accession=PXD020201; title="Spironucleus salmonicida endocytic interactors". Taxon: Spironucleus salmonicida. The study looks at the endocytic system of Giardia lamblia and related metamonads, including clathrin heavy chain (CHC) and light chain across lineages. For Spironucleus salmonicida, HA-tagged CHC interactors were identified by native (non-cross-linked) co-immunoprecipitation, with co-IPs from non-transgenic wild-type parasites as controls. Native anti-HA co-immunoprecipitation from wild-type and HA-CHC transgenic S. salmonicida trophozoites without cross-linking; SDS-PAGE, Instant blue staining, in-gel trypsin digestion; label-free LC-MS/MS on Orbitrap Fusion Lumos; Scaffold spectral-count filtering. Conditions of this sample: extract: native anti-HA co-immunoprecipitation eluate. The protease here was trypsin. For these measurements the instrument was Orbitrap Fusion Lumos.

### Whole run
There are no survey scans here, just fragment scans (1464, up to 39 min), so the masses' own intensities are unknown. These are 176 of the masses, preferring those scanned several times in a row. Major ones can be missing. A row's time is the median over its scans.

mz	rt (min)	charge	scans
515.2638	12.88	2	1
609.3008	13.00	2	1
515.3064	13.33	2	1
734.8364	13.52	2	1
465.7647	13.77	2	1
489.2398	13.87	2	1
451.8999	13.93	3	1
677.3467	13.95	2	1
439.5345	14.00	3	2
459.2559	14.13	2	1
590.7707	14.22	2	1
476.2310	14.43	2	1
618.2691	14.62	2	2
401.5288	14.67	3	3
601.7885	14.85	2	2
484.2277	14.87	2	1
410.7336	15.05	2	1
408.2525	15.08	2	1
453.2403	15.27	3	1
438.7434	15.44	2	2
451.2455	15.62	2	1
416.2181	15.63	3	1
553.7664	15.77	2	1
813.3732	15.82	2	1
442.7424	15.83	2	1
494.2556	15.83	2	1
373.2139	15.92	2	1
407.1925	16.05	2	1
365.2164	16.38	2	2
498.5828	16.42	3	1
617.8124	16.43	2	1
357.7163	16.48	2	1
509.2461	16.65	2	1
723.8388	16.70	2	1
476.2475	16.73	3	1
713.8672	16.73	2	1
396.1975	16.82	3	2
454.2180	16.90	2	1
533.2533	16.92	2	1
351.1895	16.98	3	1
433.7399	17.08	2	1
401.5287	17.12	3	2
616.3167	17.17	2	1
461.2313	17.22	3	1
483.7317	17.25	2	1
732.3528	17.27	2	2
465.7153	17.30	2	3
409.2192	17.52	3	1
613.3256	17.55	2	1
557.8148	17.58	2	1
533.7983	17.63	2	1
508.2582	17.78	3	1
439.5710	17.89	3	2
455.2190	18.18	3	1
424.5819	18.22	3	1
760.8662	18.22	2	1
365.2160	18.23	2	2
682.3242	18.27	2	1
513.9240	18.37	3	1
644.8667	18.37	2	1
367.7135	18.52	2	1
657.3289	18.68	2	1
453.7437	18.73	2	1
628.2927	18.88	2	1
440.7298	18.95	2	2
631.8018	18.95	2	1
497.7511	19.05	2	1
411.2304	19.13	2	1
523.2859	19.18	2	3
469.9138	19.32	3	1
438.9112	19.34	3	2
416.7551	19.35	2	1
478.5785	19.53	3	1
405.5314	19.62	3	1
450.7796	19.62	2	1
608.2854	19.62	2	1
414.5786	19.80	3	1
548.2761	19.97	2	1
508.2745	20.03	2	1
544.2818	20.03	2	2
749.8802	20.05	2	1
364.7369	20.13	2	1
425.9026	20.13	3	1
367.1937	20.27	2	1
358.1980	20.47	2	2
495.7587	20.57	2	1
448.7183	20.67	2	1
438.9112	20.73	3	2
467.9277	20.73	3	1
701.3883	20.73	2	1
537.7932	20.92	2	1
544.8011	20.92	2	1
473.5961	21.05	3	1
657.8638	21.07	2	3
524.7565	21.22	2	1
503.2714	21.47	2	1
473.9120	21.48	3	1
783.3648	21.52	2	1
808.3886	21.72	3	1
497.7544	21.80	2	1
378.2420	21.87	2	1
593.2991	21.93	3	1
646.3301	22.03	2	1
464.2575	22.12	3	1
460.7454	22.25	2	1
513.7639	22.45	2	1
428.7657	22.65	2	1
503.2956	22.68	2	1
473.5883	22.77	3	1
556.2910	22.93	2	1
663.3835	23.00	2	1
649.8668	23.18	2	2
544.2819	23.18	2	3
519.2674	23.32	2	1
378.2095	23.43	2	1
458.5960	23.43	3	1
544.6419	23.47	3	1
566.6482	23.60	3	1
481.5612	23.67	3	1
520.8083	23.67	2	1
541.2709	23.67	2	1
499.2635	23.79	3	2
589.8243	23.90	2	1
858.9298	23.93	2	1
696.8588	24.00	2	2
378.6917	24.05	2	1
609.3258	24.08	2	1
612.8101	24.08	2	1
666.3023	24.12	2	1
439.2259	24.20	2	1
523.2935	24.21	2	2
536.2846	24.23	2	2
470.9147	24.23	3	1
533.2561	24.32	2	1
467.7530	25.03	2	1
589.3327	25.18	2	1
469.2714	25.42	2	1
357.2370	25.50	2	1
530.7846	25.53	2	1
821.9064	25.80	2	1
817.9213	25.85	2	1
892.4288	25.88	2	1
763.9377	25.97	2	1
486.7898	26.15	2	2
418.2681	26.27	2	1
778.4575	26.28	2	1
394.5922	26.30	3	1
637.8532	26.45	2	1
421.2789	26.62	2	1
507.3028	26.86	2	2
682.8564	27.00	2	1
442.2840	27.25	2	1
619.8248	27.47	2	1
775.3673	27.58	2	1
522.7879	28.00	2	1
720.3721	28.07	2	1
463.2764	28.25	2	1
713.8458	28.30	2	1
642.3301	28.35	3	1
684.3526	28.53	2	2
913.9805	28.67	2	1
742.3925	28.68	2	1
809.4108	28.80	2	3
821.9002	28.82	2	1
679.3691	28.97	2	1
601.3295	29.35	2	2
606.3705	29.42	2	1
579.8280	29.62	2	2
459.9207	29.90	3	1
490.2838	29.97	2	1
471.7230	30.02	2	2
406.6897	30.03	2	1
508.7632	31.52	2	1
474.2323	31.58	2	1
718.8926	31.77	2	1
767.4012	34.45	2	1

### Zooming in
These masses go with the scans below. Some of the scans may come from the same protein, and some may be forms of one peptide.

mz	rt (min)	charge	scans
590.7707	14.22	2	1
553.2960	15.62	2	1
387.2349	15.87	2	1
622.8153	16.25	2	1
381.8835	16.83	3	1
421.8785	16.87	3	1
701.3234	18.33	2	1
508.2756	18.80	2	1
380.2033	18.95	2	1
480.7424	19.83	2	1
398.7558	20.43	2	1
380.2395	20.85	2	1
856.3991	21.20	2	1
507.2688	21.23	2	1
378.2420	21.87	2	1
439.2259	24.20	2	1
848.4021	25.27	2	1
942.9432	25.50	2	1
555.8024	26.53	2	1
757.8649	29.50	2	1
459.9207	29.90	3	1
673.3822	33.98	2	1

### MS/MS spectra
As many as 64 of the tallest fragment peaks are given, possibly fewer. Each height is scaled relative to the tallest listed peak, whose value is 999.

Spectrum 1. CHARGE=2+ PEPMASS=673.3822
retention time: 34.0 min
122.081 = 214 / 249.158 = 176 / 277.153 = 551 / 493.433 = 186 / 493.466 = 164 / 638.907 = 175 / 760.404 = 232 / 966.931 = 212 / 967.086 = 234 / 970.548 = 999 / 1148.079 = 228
Peak identities: 760.404: y6; 970.548: y8; 277.153: b2; 249.158: a2
Possible sequences:
* IYVPLPNFVQR | 0.90
From: 26S proteasome ATPase subunit S4 (SS50377_12551, V6LRU3)

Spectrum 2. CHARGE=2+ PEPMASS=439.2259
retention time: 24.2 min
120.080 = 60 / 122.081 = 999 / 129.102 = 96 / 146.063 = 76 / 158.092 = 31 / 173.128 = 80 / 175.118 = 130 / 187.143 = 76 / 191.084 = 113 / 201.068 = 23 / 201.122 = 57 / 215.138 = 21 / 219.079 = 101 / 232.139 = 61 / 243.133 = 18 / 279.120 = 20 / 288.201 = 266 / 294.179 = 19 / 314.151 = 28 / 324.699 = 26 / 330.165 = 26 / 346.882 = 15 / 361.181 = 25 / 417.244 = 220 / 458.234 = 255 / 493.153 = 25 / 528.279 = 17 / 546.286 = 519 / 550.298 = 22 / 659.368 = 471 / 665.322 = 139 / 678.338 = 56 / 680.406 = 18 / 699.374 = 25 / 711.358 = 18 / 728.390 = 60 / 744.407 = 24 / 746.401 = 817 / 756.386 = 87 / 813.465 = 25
Peak identities: 175.118: y1; 288.201: y2; 417.244: y3; 546.286: y4; 659.368: y5; 746.401: y6; 219.079: b2; 158.092: y1-NH3; 528.279: y4-H2O; 728.390: y6-H2O; 201.068: b2-H2O; 314.151: b3-H2O; 191.084: a2; 173.128: int(SI-CO); 201.122: int(SI); 215.138: int(IE-CO); 243.133: int(IE); 330.165: int(SIE)
Possible sequences:
* MSIEELR | 0.99
From: Trichohyalin-plectin-homology domain-containing protein (SS50377_12923, V6LTF1)

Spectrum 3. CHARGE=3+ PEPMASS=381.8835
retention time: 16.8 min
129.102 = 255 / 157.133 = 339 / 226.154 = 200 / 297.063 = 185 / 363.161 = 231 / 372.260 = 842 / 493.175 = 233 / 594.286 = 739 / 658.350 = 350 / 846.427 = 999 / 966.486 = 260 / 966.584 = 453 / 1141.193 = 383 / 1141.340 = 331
Peak identities: 372.260: y3; 658.350: y6; 846.427: y8; 129.102: y1-H2O; 157.133: a2; 226.154: int(PK)
Possible sequences:
* LALSTGNDPKK | 0.90
From: ornithine decarboxylase (SS50377_14207, V6LPI9)

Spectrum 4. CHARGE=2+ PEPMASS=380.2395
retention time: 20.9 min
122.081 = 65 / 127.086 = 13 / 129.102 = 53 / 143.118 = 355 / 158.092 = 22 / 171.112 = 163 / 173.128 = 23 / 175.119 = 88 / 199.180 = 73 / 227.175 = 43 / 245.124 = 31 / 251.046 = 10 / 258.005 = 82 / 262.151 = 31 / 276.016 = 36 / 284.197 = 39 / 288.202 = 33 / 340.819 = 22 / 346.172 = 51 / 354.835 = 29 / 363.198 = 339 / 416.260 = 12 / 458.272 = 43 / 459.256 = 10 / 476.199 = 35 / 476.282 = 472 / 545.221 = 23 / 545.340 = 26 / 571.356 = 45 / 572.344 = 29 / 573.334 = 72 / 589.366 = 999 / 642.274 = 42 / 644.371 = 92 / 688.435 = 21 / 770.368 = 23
Peak identities: 175.119: y1; 262.151: y2; 363.198: y3; 476.282: y4; 589.366: y5; 688.435: y6; 171.112: b2; 284.197: b3; 158.092: y1-NH3; 245.124: y2-NH3; 346.172: y3-NH3; 458.272: y4-H2O; 459.256: y4-NH3; 571.356: y5-H2O; 572.344: y5-NH3; 143.118: a2; 199.180: int(LL-CO); 227.175: int(LL)
Possible sequences:
* AVLLTSR | 0.99
From: Long chain fatty acid CoA ligase (SS50377_16242, V6LH98)

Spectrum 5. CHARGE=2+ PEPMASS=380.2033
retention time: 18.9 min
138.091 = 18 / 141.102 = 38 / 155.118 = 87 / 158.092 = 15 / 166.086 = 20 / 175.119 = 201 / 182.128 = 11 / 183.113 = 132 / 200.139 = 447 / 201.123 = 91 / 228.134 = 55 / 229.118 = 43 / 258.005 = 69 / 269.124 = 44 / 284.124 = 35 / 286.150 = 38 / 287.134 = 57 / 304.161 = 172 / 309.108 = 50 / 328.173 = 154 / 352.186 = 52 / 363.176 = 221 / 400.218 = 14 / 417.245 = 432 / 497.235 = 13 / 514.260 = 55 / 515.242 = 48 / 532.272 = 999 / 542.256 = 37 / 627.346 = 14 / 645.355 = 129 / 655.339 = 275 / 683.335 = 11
Peak identities: none made
Possible sequences: unassigned

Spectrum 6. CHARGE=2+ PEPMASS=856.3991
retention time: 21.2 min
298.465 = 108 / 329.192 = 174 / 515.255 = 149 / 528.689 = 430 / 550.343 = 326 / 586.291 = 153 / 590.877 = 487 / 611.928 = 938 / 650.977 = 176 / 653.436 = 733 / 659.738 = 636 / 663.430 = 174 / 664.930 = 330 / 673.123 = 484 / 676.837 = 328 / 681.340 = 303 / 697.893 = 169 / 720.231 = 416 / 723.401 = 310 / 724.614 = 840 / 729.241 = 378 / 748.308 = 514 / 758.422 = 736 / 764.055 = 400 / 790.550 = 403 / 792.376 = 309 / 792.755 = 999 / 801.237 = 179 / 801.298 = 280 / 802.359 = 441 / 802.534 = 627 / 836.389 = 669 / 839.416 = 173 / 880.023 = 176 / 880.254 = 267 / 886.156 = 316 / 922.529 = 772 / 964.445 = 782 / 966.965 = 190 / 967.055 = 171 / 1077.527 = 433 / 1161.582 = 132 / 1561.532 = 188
Peak identities: 329.192: y3; 515.255: y5; 586.291: y6; 836.389: y8; 964.445: y9; 1077.527: y10
Possible sequences:
* ITGSEM[+15.9949]IQSYAGEGPR | 0.90
From: 26S proteasome ATPase subunit S4 (SS50377_12551, V6LRU3)

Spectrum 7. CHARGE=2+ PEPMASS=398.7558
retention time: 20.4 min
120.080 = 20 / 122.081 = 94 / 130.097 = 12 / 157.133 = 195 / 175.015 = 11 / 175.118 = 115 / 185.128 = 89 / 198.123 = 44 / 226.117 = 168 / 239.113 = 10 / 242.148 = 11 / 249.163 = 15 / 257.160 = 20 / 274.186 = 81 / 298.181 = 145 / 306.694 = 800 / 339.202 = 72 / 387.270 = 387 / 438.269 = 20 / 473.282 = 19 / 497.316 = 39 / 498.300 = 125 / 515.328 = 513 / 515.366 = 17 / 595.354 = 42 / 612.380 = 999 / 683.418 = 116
Peak identities: 175.118: y1; 274.186: y2; 387.270: y3; 515.328: y4; 612.380: y5; 306.694: y5(2+); 683.418: y6; 185.128: b2; 257.160: y2-NH3; 497.316: y4-H2O; 498.300: y4-NH3; 595.354: y5-NH3; 298.181: y5-NH3(2+); 157.133: a2; 198.123: int(PQ-CO); 226.117: int(PQ); 242.148: int(QI); 339.202: int(PQI); 438.269: int(PQIV)
Possible sequences:
* IAPQIVR | 0.99
From: Trichohyalin-plectin-homology domain-containing protein (SS50377_12923, V6LTF1)

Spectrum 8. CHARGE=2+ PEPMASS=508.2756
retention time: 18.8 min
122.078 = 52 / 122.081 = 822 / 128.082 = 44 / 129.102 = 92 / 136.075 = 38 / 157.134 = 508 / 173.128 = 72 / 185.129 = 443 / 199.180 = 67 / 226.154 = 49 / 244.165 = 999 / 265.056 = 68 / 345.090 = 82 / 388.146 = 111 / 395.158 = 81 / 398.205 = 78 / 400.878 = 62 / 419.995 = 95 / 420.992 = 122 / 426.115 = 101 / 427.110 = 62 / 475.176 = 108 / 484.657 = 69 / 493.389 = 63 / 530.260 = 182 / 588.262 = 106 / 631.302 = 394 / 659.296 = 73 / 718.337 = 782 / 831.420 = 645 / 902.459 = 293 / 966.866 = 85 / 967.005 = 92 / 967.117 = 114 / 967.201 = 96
Compared with scan 3, this peptide measures about 128.09 Da lighter. Shifted by that mass: that scan's y3 to 244.165 (y2 here), y6 to 530.260 (y5 here), y8 to 718.337 (y7 here).
Peak identities: 244.165: y2; 530.260: y5; 631.302: y6; 718.337: y7; 831.420: y8; 902.459: y9; 185.129: b2; 129.102: y1-H2O; 226.154: y2-H2O; 157.134: a2; 388.146: int(TGND)
Possible sequences:
* LALSTGNDPK | 0.99
From: ornithine decarboxylase (SS50377_14207, V6LPI9)

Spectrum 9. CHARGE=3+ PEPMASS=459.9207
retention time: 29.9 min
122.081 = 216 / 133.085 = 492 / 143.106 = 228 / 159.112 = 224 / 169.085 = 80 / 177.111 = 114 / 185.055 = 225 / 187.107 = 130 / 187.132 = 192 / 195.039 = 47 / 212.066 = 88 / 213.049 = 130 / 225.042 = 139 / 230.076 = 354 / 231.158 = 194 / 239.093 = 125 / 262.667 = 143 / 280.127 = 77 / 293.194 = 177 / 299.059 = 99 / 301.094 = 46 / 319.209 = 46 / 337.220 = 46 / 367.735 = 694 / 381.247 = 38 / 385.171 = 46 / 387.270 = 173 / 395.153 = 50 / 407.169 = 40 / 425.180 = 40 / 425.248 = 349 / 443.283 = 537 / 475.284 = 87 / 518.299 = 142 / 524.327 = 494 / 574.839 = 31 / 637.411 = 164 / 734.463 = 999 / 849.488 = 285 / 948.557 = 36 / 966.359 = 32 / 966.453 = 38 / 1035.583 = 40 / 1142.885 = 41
Peak identities: 387.270: y3; 524.327: y4; 262.667: y4(2+); 637.411: y5; 319.209: y5(2+); 734.463: y6; 367.735: y6(2+); 849.488: y7; 425.248: y7(2+); 948.557: y8; 1035.583: y9; 518.299: y9(2+); 574.839: y10(2+); 230.076: b2; 212.066: b2-H2O; 213.049: b2-NH3; 159.112: int(SV-CO); 187.107: int(SV)
Possible sequences:
* DNLSVDPLHVLR | 0.99
From: Clathrin heavy chain (SS50377_14164, V6LQ88)

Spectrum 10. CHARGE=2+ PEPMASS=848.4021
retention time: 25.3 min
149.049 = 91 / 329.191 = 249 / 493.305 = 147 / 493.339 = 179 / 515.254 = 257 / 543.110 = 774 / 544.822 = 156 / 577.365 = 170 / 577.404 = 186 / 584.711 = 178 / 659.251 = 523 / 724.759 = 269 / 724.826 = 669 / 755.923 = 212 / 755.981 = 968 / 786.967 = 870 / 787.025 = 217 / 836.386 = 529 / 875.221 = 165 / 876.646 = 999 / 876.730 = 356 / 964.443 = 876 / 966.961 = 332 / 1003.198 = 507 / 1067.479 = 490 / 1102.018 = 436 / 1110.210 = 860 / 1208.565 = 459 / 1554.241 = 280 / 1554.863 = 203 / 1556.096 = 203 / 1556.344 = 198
Relative to scan 6, this peptide measures about 15.99 Da lighter. Recurring here: scan 6's y3, y5, y8 and y9.
Peak identities: 329.191: y3; 515.254: y5; 836.386: y8; 964.443: y9; 1208.565: y11
Possible sequences:
* ITGSEMIQSYAGEGPR | 0.90
From: 26S proteasome ATPase subunit S4 (SS50377_12551, V6LRU3)

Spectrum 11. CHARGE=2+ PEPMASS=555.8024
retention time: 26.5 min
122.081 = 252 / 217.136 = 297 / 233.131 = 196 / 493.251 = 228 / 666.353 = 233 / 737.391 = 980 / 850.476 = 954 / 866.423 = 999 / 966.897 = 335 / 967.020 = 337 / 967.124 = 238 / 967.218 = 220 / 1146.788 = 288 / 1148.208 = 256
Peak identities: 666.353: y6; 737.391: y7; 850.476: y8; 233.131: a2
Possible sequences:
* M[+15.9949]IIATFSGVR | 0.90
From: Phosphoacetylglucosamine mutase (SS50377_14999, V6LK31)

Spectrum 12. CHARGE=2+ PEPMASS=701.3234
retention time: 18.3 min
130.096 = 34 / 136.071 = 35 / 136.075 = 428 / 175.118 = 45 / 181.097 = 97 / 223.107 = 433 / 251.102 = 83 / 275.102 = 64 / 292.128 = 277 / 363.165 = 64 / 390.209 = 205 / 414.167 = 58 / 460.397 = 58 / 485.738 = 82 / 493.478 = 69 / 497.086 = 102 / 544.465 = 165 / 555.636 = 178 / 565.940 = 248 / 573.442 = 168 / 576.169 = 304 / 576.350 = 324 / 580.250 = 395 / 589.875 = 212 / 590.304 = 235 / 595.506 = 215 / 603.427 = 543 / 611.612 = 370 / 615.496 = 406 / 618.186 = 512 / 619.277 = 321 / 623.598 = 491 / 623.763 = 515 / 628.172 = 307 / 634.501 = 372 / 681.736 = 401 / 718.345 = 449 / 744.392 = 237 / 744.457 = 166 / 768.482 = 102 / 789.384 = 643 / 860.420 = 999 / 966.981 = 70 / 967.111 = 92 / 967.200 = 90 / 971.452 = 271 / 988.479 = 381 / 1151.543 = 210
Peak identities: 175.118: y1; 390.209: y3; 619.277: y5; 718.345: y6; 789.384: y7; 860.420: y8; 988.479: y9; 1151.543: y10; 251.102: b2; 414.167: b3; 971.452: y9-NH3; 485.738: y9-H2O(2+); 223.107: a2; 363.165: int(YQA); 136.075: imm Y
Possible sequences:
* SYYQAAVNDNTR | 0.99
From: Trichohyalin-plectin-homology domain-containing protein (SS50377_12923, V6LTF1)

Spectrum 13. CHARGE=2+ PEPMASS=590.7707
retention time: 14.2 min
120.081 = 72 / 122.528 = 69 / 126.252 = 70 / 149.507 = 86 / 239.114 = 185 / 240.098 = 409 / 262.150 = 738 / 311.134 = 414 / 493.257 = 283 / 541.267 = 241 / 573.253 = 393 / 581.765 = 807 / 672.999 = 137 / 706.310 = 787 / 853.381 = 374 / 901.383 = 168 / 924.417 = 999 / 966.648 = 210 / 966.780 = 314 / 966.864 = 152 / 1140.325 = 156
Peak identities: 262.150: y2; 706.310: y6; 853.381: y7; 924.417: y8; 239.114: b2-H2O; 240.098: b2-NH3; 311.134: b3-NH3; 901.383: b8-H2O; 581.765: precursor-H2O(2+); 120.081: imm F
Possible sequences:
* QQAFNSQDSR | 0.90
From: Trichohyalin-plectin-homology domain-containing protein (SS50377_12923, V6LTF1)

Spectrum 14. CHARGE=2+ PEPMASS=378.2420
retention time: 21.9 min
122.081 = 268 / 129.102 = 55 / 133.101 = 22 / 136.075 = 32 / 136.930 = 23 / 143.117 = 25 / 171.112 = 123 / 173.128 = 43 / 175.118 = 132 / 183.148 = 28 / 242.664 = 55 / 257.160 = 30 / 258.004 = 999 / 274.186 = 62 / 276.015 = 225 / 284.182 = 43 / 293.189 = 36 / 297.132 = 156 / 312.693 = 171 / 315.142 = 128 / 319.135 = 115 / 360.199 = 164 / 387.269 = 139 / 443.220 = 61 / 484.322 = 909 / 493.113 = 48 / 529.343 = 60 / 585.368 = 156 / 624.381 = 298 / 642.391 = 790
Peak identities: 175.118: y1; 274.186: y2; 387.269: y3; 484.322: y4; 242.664: y4(2+); 585.368: y5; 293.189: y5(2+); 642.391: y6; 171.112: b2; 257.160: y2-NH3; 284.182: y5-H2O(2+); 624.381: y6-H2O; 312.693: y6-H2O(2+); 143.117: a2
Possible sequences:
* IGTPLVR | 0.98
From: Uncharacterized protein (SS50377_14055, V6LN60)

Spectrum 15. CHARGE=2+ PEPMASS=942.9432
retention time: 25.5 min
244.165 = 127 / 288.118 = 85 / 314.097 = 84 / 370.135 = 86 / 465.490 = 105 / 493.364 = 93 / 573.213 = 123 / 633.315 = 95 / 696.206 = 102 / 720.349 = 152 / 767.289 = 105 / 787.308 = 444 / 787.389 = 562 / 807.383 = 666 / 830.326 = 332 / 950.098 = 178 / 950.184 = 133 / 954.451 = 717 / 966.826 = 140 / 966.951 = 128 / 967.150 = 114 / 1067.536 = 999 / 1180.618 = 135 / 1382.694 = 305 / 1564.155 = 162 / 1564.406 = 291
Peak identities: 244.165: y2; 633.315: y7; 720.349: y8; 807.383: y9; 954.451: y10; 1067.536: y11; 1180.618: y12; 288.118: b3; 573.213: b6-H2O
Possible sequences:
* TADDTSNILFSSGTSGSPK | 0.90
From: Long chain fatty acid CoA ligase (SS50377_16242, V6LH98)

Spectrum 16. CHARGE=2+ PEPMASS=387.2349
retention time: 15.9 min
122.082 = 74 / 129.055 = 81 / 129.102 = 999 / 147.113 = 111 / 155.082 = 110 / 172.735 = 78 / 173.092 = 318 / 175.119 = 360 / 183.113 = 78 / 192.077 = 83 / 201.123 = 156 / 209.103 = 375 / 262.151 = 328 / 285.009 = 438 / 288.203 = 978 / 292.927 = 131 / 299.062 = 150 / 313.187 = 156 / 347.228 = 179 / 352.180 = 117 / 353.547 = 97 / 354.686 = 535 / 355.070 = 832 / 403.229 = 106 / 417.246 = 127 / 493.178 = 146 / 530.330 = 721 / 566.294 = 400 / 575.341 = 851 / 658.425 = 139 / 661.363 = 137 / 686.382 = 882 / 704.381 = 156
Peak identities: none made
Possible sequences: unassigned

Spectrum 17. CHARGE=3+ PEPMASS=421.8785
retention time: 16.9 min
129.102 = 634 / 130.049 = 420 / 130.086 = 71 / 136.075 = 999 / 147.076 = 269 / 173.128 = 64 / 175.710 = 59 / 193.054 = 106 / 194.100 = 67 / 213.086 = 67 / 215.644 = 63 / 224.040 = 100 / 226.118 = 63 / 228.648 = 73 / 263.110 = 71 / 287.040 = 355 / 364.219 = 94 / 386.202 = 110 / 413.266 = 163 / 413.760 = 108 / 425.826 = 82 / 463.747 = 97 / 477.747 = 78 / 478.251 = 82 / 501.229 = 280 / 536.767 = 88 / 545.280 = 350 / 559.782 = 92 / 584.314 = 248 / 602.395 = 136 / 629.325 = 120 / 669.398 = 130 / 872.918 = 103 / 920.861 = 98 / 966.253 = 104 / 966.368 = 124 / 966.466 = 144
Peak identities: 147.076: y1; 386.202: b3; 501.229: b4; 629.325: b5; 477.747: b8(2+); 130.049: y1-NH3; 136.075: imm Y; 478.251: b8(2+) isotope
Possible sequences:
* KQEDKPDLYQ | 0.99
From: 26S proteasome ATPase subunit S4 (SS50377_12551, V6LRU3)

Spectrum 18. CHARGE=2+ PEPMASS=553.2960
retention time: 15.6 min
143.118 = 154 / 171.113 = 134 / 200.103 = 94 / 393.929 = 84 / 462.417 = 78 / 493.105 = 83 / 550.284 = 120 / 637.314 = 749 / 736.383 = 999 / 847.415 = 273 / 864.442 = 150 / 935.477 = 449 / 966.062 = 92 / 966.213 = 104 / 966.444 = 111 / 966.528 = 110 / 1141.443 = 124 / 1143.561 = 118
Peak identities: 550.284: y5; 637.314: y6; 736.383: y7; 864.442: y8; 935.477: y9; 171.113: b2; 847.415: y8-NH3; 143.118: a2; 200.103: int(AQ)
Possible sequences:
* GIAQVSSTSQK | 0.99
From: Uncharacterized protein (SS50377_14338, V6LM51)

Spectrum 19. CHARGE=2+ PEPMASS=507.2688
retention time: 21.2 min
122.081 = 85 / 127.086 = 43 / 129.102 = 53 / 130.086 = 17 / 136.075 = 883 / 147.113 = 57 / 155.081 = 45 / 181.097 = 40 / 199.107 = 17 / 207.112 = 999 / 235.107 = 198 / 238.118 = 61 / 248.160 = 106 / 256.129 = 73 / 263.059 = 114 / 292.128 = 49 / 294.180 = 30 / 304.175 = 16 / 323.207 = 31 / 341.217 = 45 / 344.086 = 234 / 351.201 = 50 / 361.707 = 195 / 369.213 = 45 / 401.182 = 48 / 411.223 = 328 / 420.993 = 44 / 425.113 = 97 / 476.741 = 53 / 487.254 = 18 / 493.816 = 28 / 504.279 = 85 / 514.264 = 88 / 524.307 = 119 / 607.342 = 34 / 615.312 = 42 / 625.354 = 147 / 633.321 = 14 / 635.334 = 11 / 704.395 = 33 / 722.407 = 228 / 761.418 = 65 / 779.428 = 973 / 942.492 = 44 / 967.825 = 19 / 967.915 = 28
Peak identities: 147.113: y1; 248.160: y2; 411.223: y3; 524.307: y4; 625.354: y5; 722.407: y6; 361.707: y6(2+); 779.428: y7; 942.492: y8; 235.107: b2; 292.128: b3; 129.102: y1-H2O; 130.086: y1-NH3; 607.342: y5-H2O; 304.175: y5-H2O(2+); 704.395: y6-H2O; 761.418: y7-H2O; 207.112: a2; 127.086: int(GP-CO); 155.081: int(GP); 181.097: int(PT-H2O); 199.107: int(PT); 238.118: int(GPT-H2O); 256.129: int(GPT); 369.213: int(GPTI); 136.075: imm Y
Possible sequences:
* AYGPTIYTK | 0.99
From: 26S proteasome ATPase subunit S4 (SS50377_12551, V6LRU3)

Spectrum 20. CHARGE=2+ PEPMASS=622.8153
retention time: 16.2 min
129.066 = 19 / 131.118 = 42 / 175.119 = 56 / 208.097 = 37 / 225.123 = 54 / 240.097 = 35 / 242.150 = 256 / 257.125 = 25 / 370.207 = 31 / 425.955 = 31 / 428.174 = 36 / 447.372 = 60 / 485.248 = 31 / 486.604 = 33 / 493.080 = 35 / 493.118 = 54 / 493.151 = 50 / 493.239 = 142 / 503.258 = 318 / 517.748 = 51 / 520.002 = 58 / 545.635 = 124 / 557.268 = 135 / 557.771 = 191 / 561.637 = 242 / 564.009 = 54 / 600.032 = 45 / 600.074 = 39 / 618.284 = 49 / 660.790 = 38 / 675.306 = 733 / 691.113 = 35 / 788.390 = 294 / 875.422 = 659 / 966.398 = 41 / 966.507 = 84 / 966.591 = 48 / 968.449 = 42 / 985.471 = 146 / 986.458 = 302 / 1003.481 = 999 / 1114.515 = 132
Peak identities: 175.119: y1; 503.258: y4; 618.284: y5; 675.306: y6; 788.390: y7; 875.422: y8; 1003.481: y9; 242.150: b2; 370.207: b3; 485.248: y4-H2O; 985.471: y9-H2O; 986.458: y9-NH3; 493.239: y9-H2O(2+); 1114.515: y10-NH3; 557.268: y10-H2O(2+); 225.123: b2-NH3; 257.125: int(QQ)
Possible sequences:
* IQQSLGDQAER | 0.99
From: Trichohyalin-plectin-homology domain-containing protein (SS50377_12923, V6LTF1)

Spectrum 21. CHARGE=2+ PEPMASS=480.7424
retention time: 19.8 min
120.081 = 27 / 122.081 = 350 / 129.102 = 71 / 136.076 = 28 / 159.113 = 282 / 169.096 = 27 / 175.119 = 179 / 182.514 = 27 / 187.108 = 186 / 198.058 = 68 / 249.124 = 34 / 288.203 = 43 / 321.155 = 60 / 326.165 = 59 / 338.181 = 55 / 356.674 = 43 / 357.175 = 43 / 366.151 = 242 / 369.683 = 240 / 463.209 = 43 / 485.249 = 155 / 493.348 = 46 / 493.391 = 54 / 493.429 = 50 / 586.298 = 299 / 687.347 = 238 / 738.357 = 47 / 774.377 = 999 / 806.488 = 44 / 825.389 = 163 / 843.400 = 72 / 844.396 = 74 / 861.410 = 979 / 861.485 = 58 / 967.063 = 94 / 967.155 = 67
Peak identities: 175.119: y1; 338.181: y2; 485.249: y3; 586.298: y4; 687.347: y5; 774.377: y6; 861.410: y7; 187.108: b2; 321.155: y2-NH3; 843.400: y7-H2O; 169.096: b2-H2O; 357.175: b4-H2O; 159.113: a2; 249.124: int(TF); 120.081: imm F; 136.076: imm Y; 844.396: y7-H2O isotope
Possible sequences:
* VSSTTFYR | 0.99
From: 26S proteasome ATPase subunit S4 (SS50377_12551, V6LRU3)

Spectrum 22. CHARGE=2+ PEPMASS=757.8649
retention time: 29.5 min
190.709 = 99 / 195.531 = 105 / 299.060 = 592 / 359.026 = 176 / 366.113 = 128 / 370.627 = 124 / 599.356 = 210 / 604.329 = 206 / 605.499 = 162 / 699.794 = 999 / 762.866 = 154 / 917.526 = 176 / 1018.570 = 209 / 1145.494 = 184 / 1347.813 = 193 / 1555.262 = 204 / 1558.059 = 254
Peak identities: 604.329: y5; 917.526: y8; 1018.570: y9; 366.113: b3
Possible sequences:
* M[+15.9949]AM[+15.9949]MTSIITDLQK | 0.75
* MAM[+15.9949]M[+15.9949]TSIITDLQK | 0.10
* M[+15.9949]AMM[+15.9949]TSIITDLQK | 0.05
From: Clathrin heavy chain (SS50377_14164, V6LQ88)

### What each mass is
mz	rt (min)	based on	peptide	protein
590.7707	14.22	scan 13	QQAFNSQDSR	Trichohyalin-plectin-homology domain-containing protein (V6LTF1)
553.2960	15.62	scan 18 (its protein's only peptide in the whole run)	GIAQVSSTSQK	Uncharacterized protein (V6LM51) (rests on one peptide)
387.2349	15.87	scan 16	unassigned	-
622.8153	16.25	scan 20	IQQSLGDQAER	Trichohyalin-plectin-homology domain-containing protein (V6LTF1)
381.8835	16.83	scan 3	LALSTGNDPKK	ornithine decarboxylase (V6LPI9)
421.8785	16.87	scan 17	KQEDKPDLYQ	26S proteasome ATPase subunit S4 (V6LRU3)
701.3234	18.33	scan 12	SYYQAAVNDNTR	Trichohyalin-plectin-homology domain-containing protein (V6LTF1)
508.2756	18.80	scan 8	LALSTGNDPK	ornithine decarboxylase (V6LPI9)
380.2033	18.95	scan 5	unassigned	-
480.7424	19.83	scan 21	VSSTTFYR	26S proteasome ATPase subunit S4 (V6LRU3)
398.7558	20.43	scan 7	IAPQIVR	Trichohyalin-plectin-homology domain-containing protein (V6LTF1)
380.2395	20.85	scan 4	AVLLTSR	Long chain fatty acid CoA ligase (V6LH98)
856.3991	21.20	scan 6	ITGSEM[+15.9949]IQSYAGEGPR	26S proteasome ATPase subunit S4 (V6LRU3)
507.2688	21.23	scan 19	AYGPTIYTK	26S proteasome ATPase subunit S4 (V6LRU3)
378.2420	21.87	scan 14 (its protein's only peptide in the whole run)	IGTPLVR	Uncharacterized protein (V6LN60) (rests on one peptide)
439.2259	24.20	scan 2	MSIEELR	Trichohyalin-plectin-homology domain-containing protein (V6LTF1)
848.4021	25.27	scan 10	ITGSEMIQSYAGEGPR	26S proteasome ATPase subunit S4 (V6LRU3)
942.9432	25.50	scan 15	TADDTSNILFSSGTSGSPK	Long chain fatty acid CoA ligase (V6LH98)
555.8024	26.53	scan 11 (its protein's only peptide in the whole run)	M[+15.9949]IIATFSGVR	Phosphoacetylglucosamine mutase (V6LK31) (rests on one peptide)
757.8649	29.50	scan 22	M[+15.9949]AM[+15.9949]MTSIITDLQK (site uncertain)	Clathrin heavy chain (V6LQ88)
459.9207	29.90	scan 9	DNLSVDPLHVLR	Clathrin heavy chain (V6LQ88)
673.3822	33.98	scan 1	IYVPLPNFVQR	26S proteasome ATPase subunit S4 (V6LRU3)

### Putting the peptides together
- Scans 1, 6, 10, 17, 19 and 21: 5 peptides of 26S proteasome ATPase subunit S4 (SS50377_12551, V6LRU3). These scans cover residues 71-78, 115-123, 241-256, 342-352 and 421-430 of its 430 residues.
- Scans 2, 7, 12, 13 and 20: 5 peptides of Trichohyalin-plectin-homology domain-containing protein (SS50377_12923, V6LTF1). These scans cover residues 27-38, 50-63, 96-105 and 466-476 of its 501 residues.
- Scans 3 and 8: 2 peptides of ornithine decarboxylase (SS50377_14207, V6LPI9). These scans cover residues 94-104 of its 443 residues.
- Scans 4 and 15: 2 peptides of Long chain fatty acid CoA ligase (SS50377_16242, V6LH98). These scans cover residues 185-210 of its 617 residues.
- Scans 9 and 22: 2 peptides of Clathrin heavy chain (SS50377_14164, V6LQ88). These scans cover residues 1636-1647 and 1819-1831 of its 1865 residues.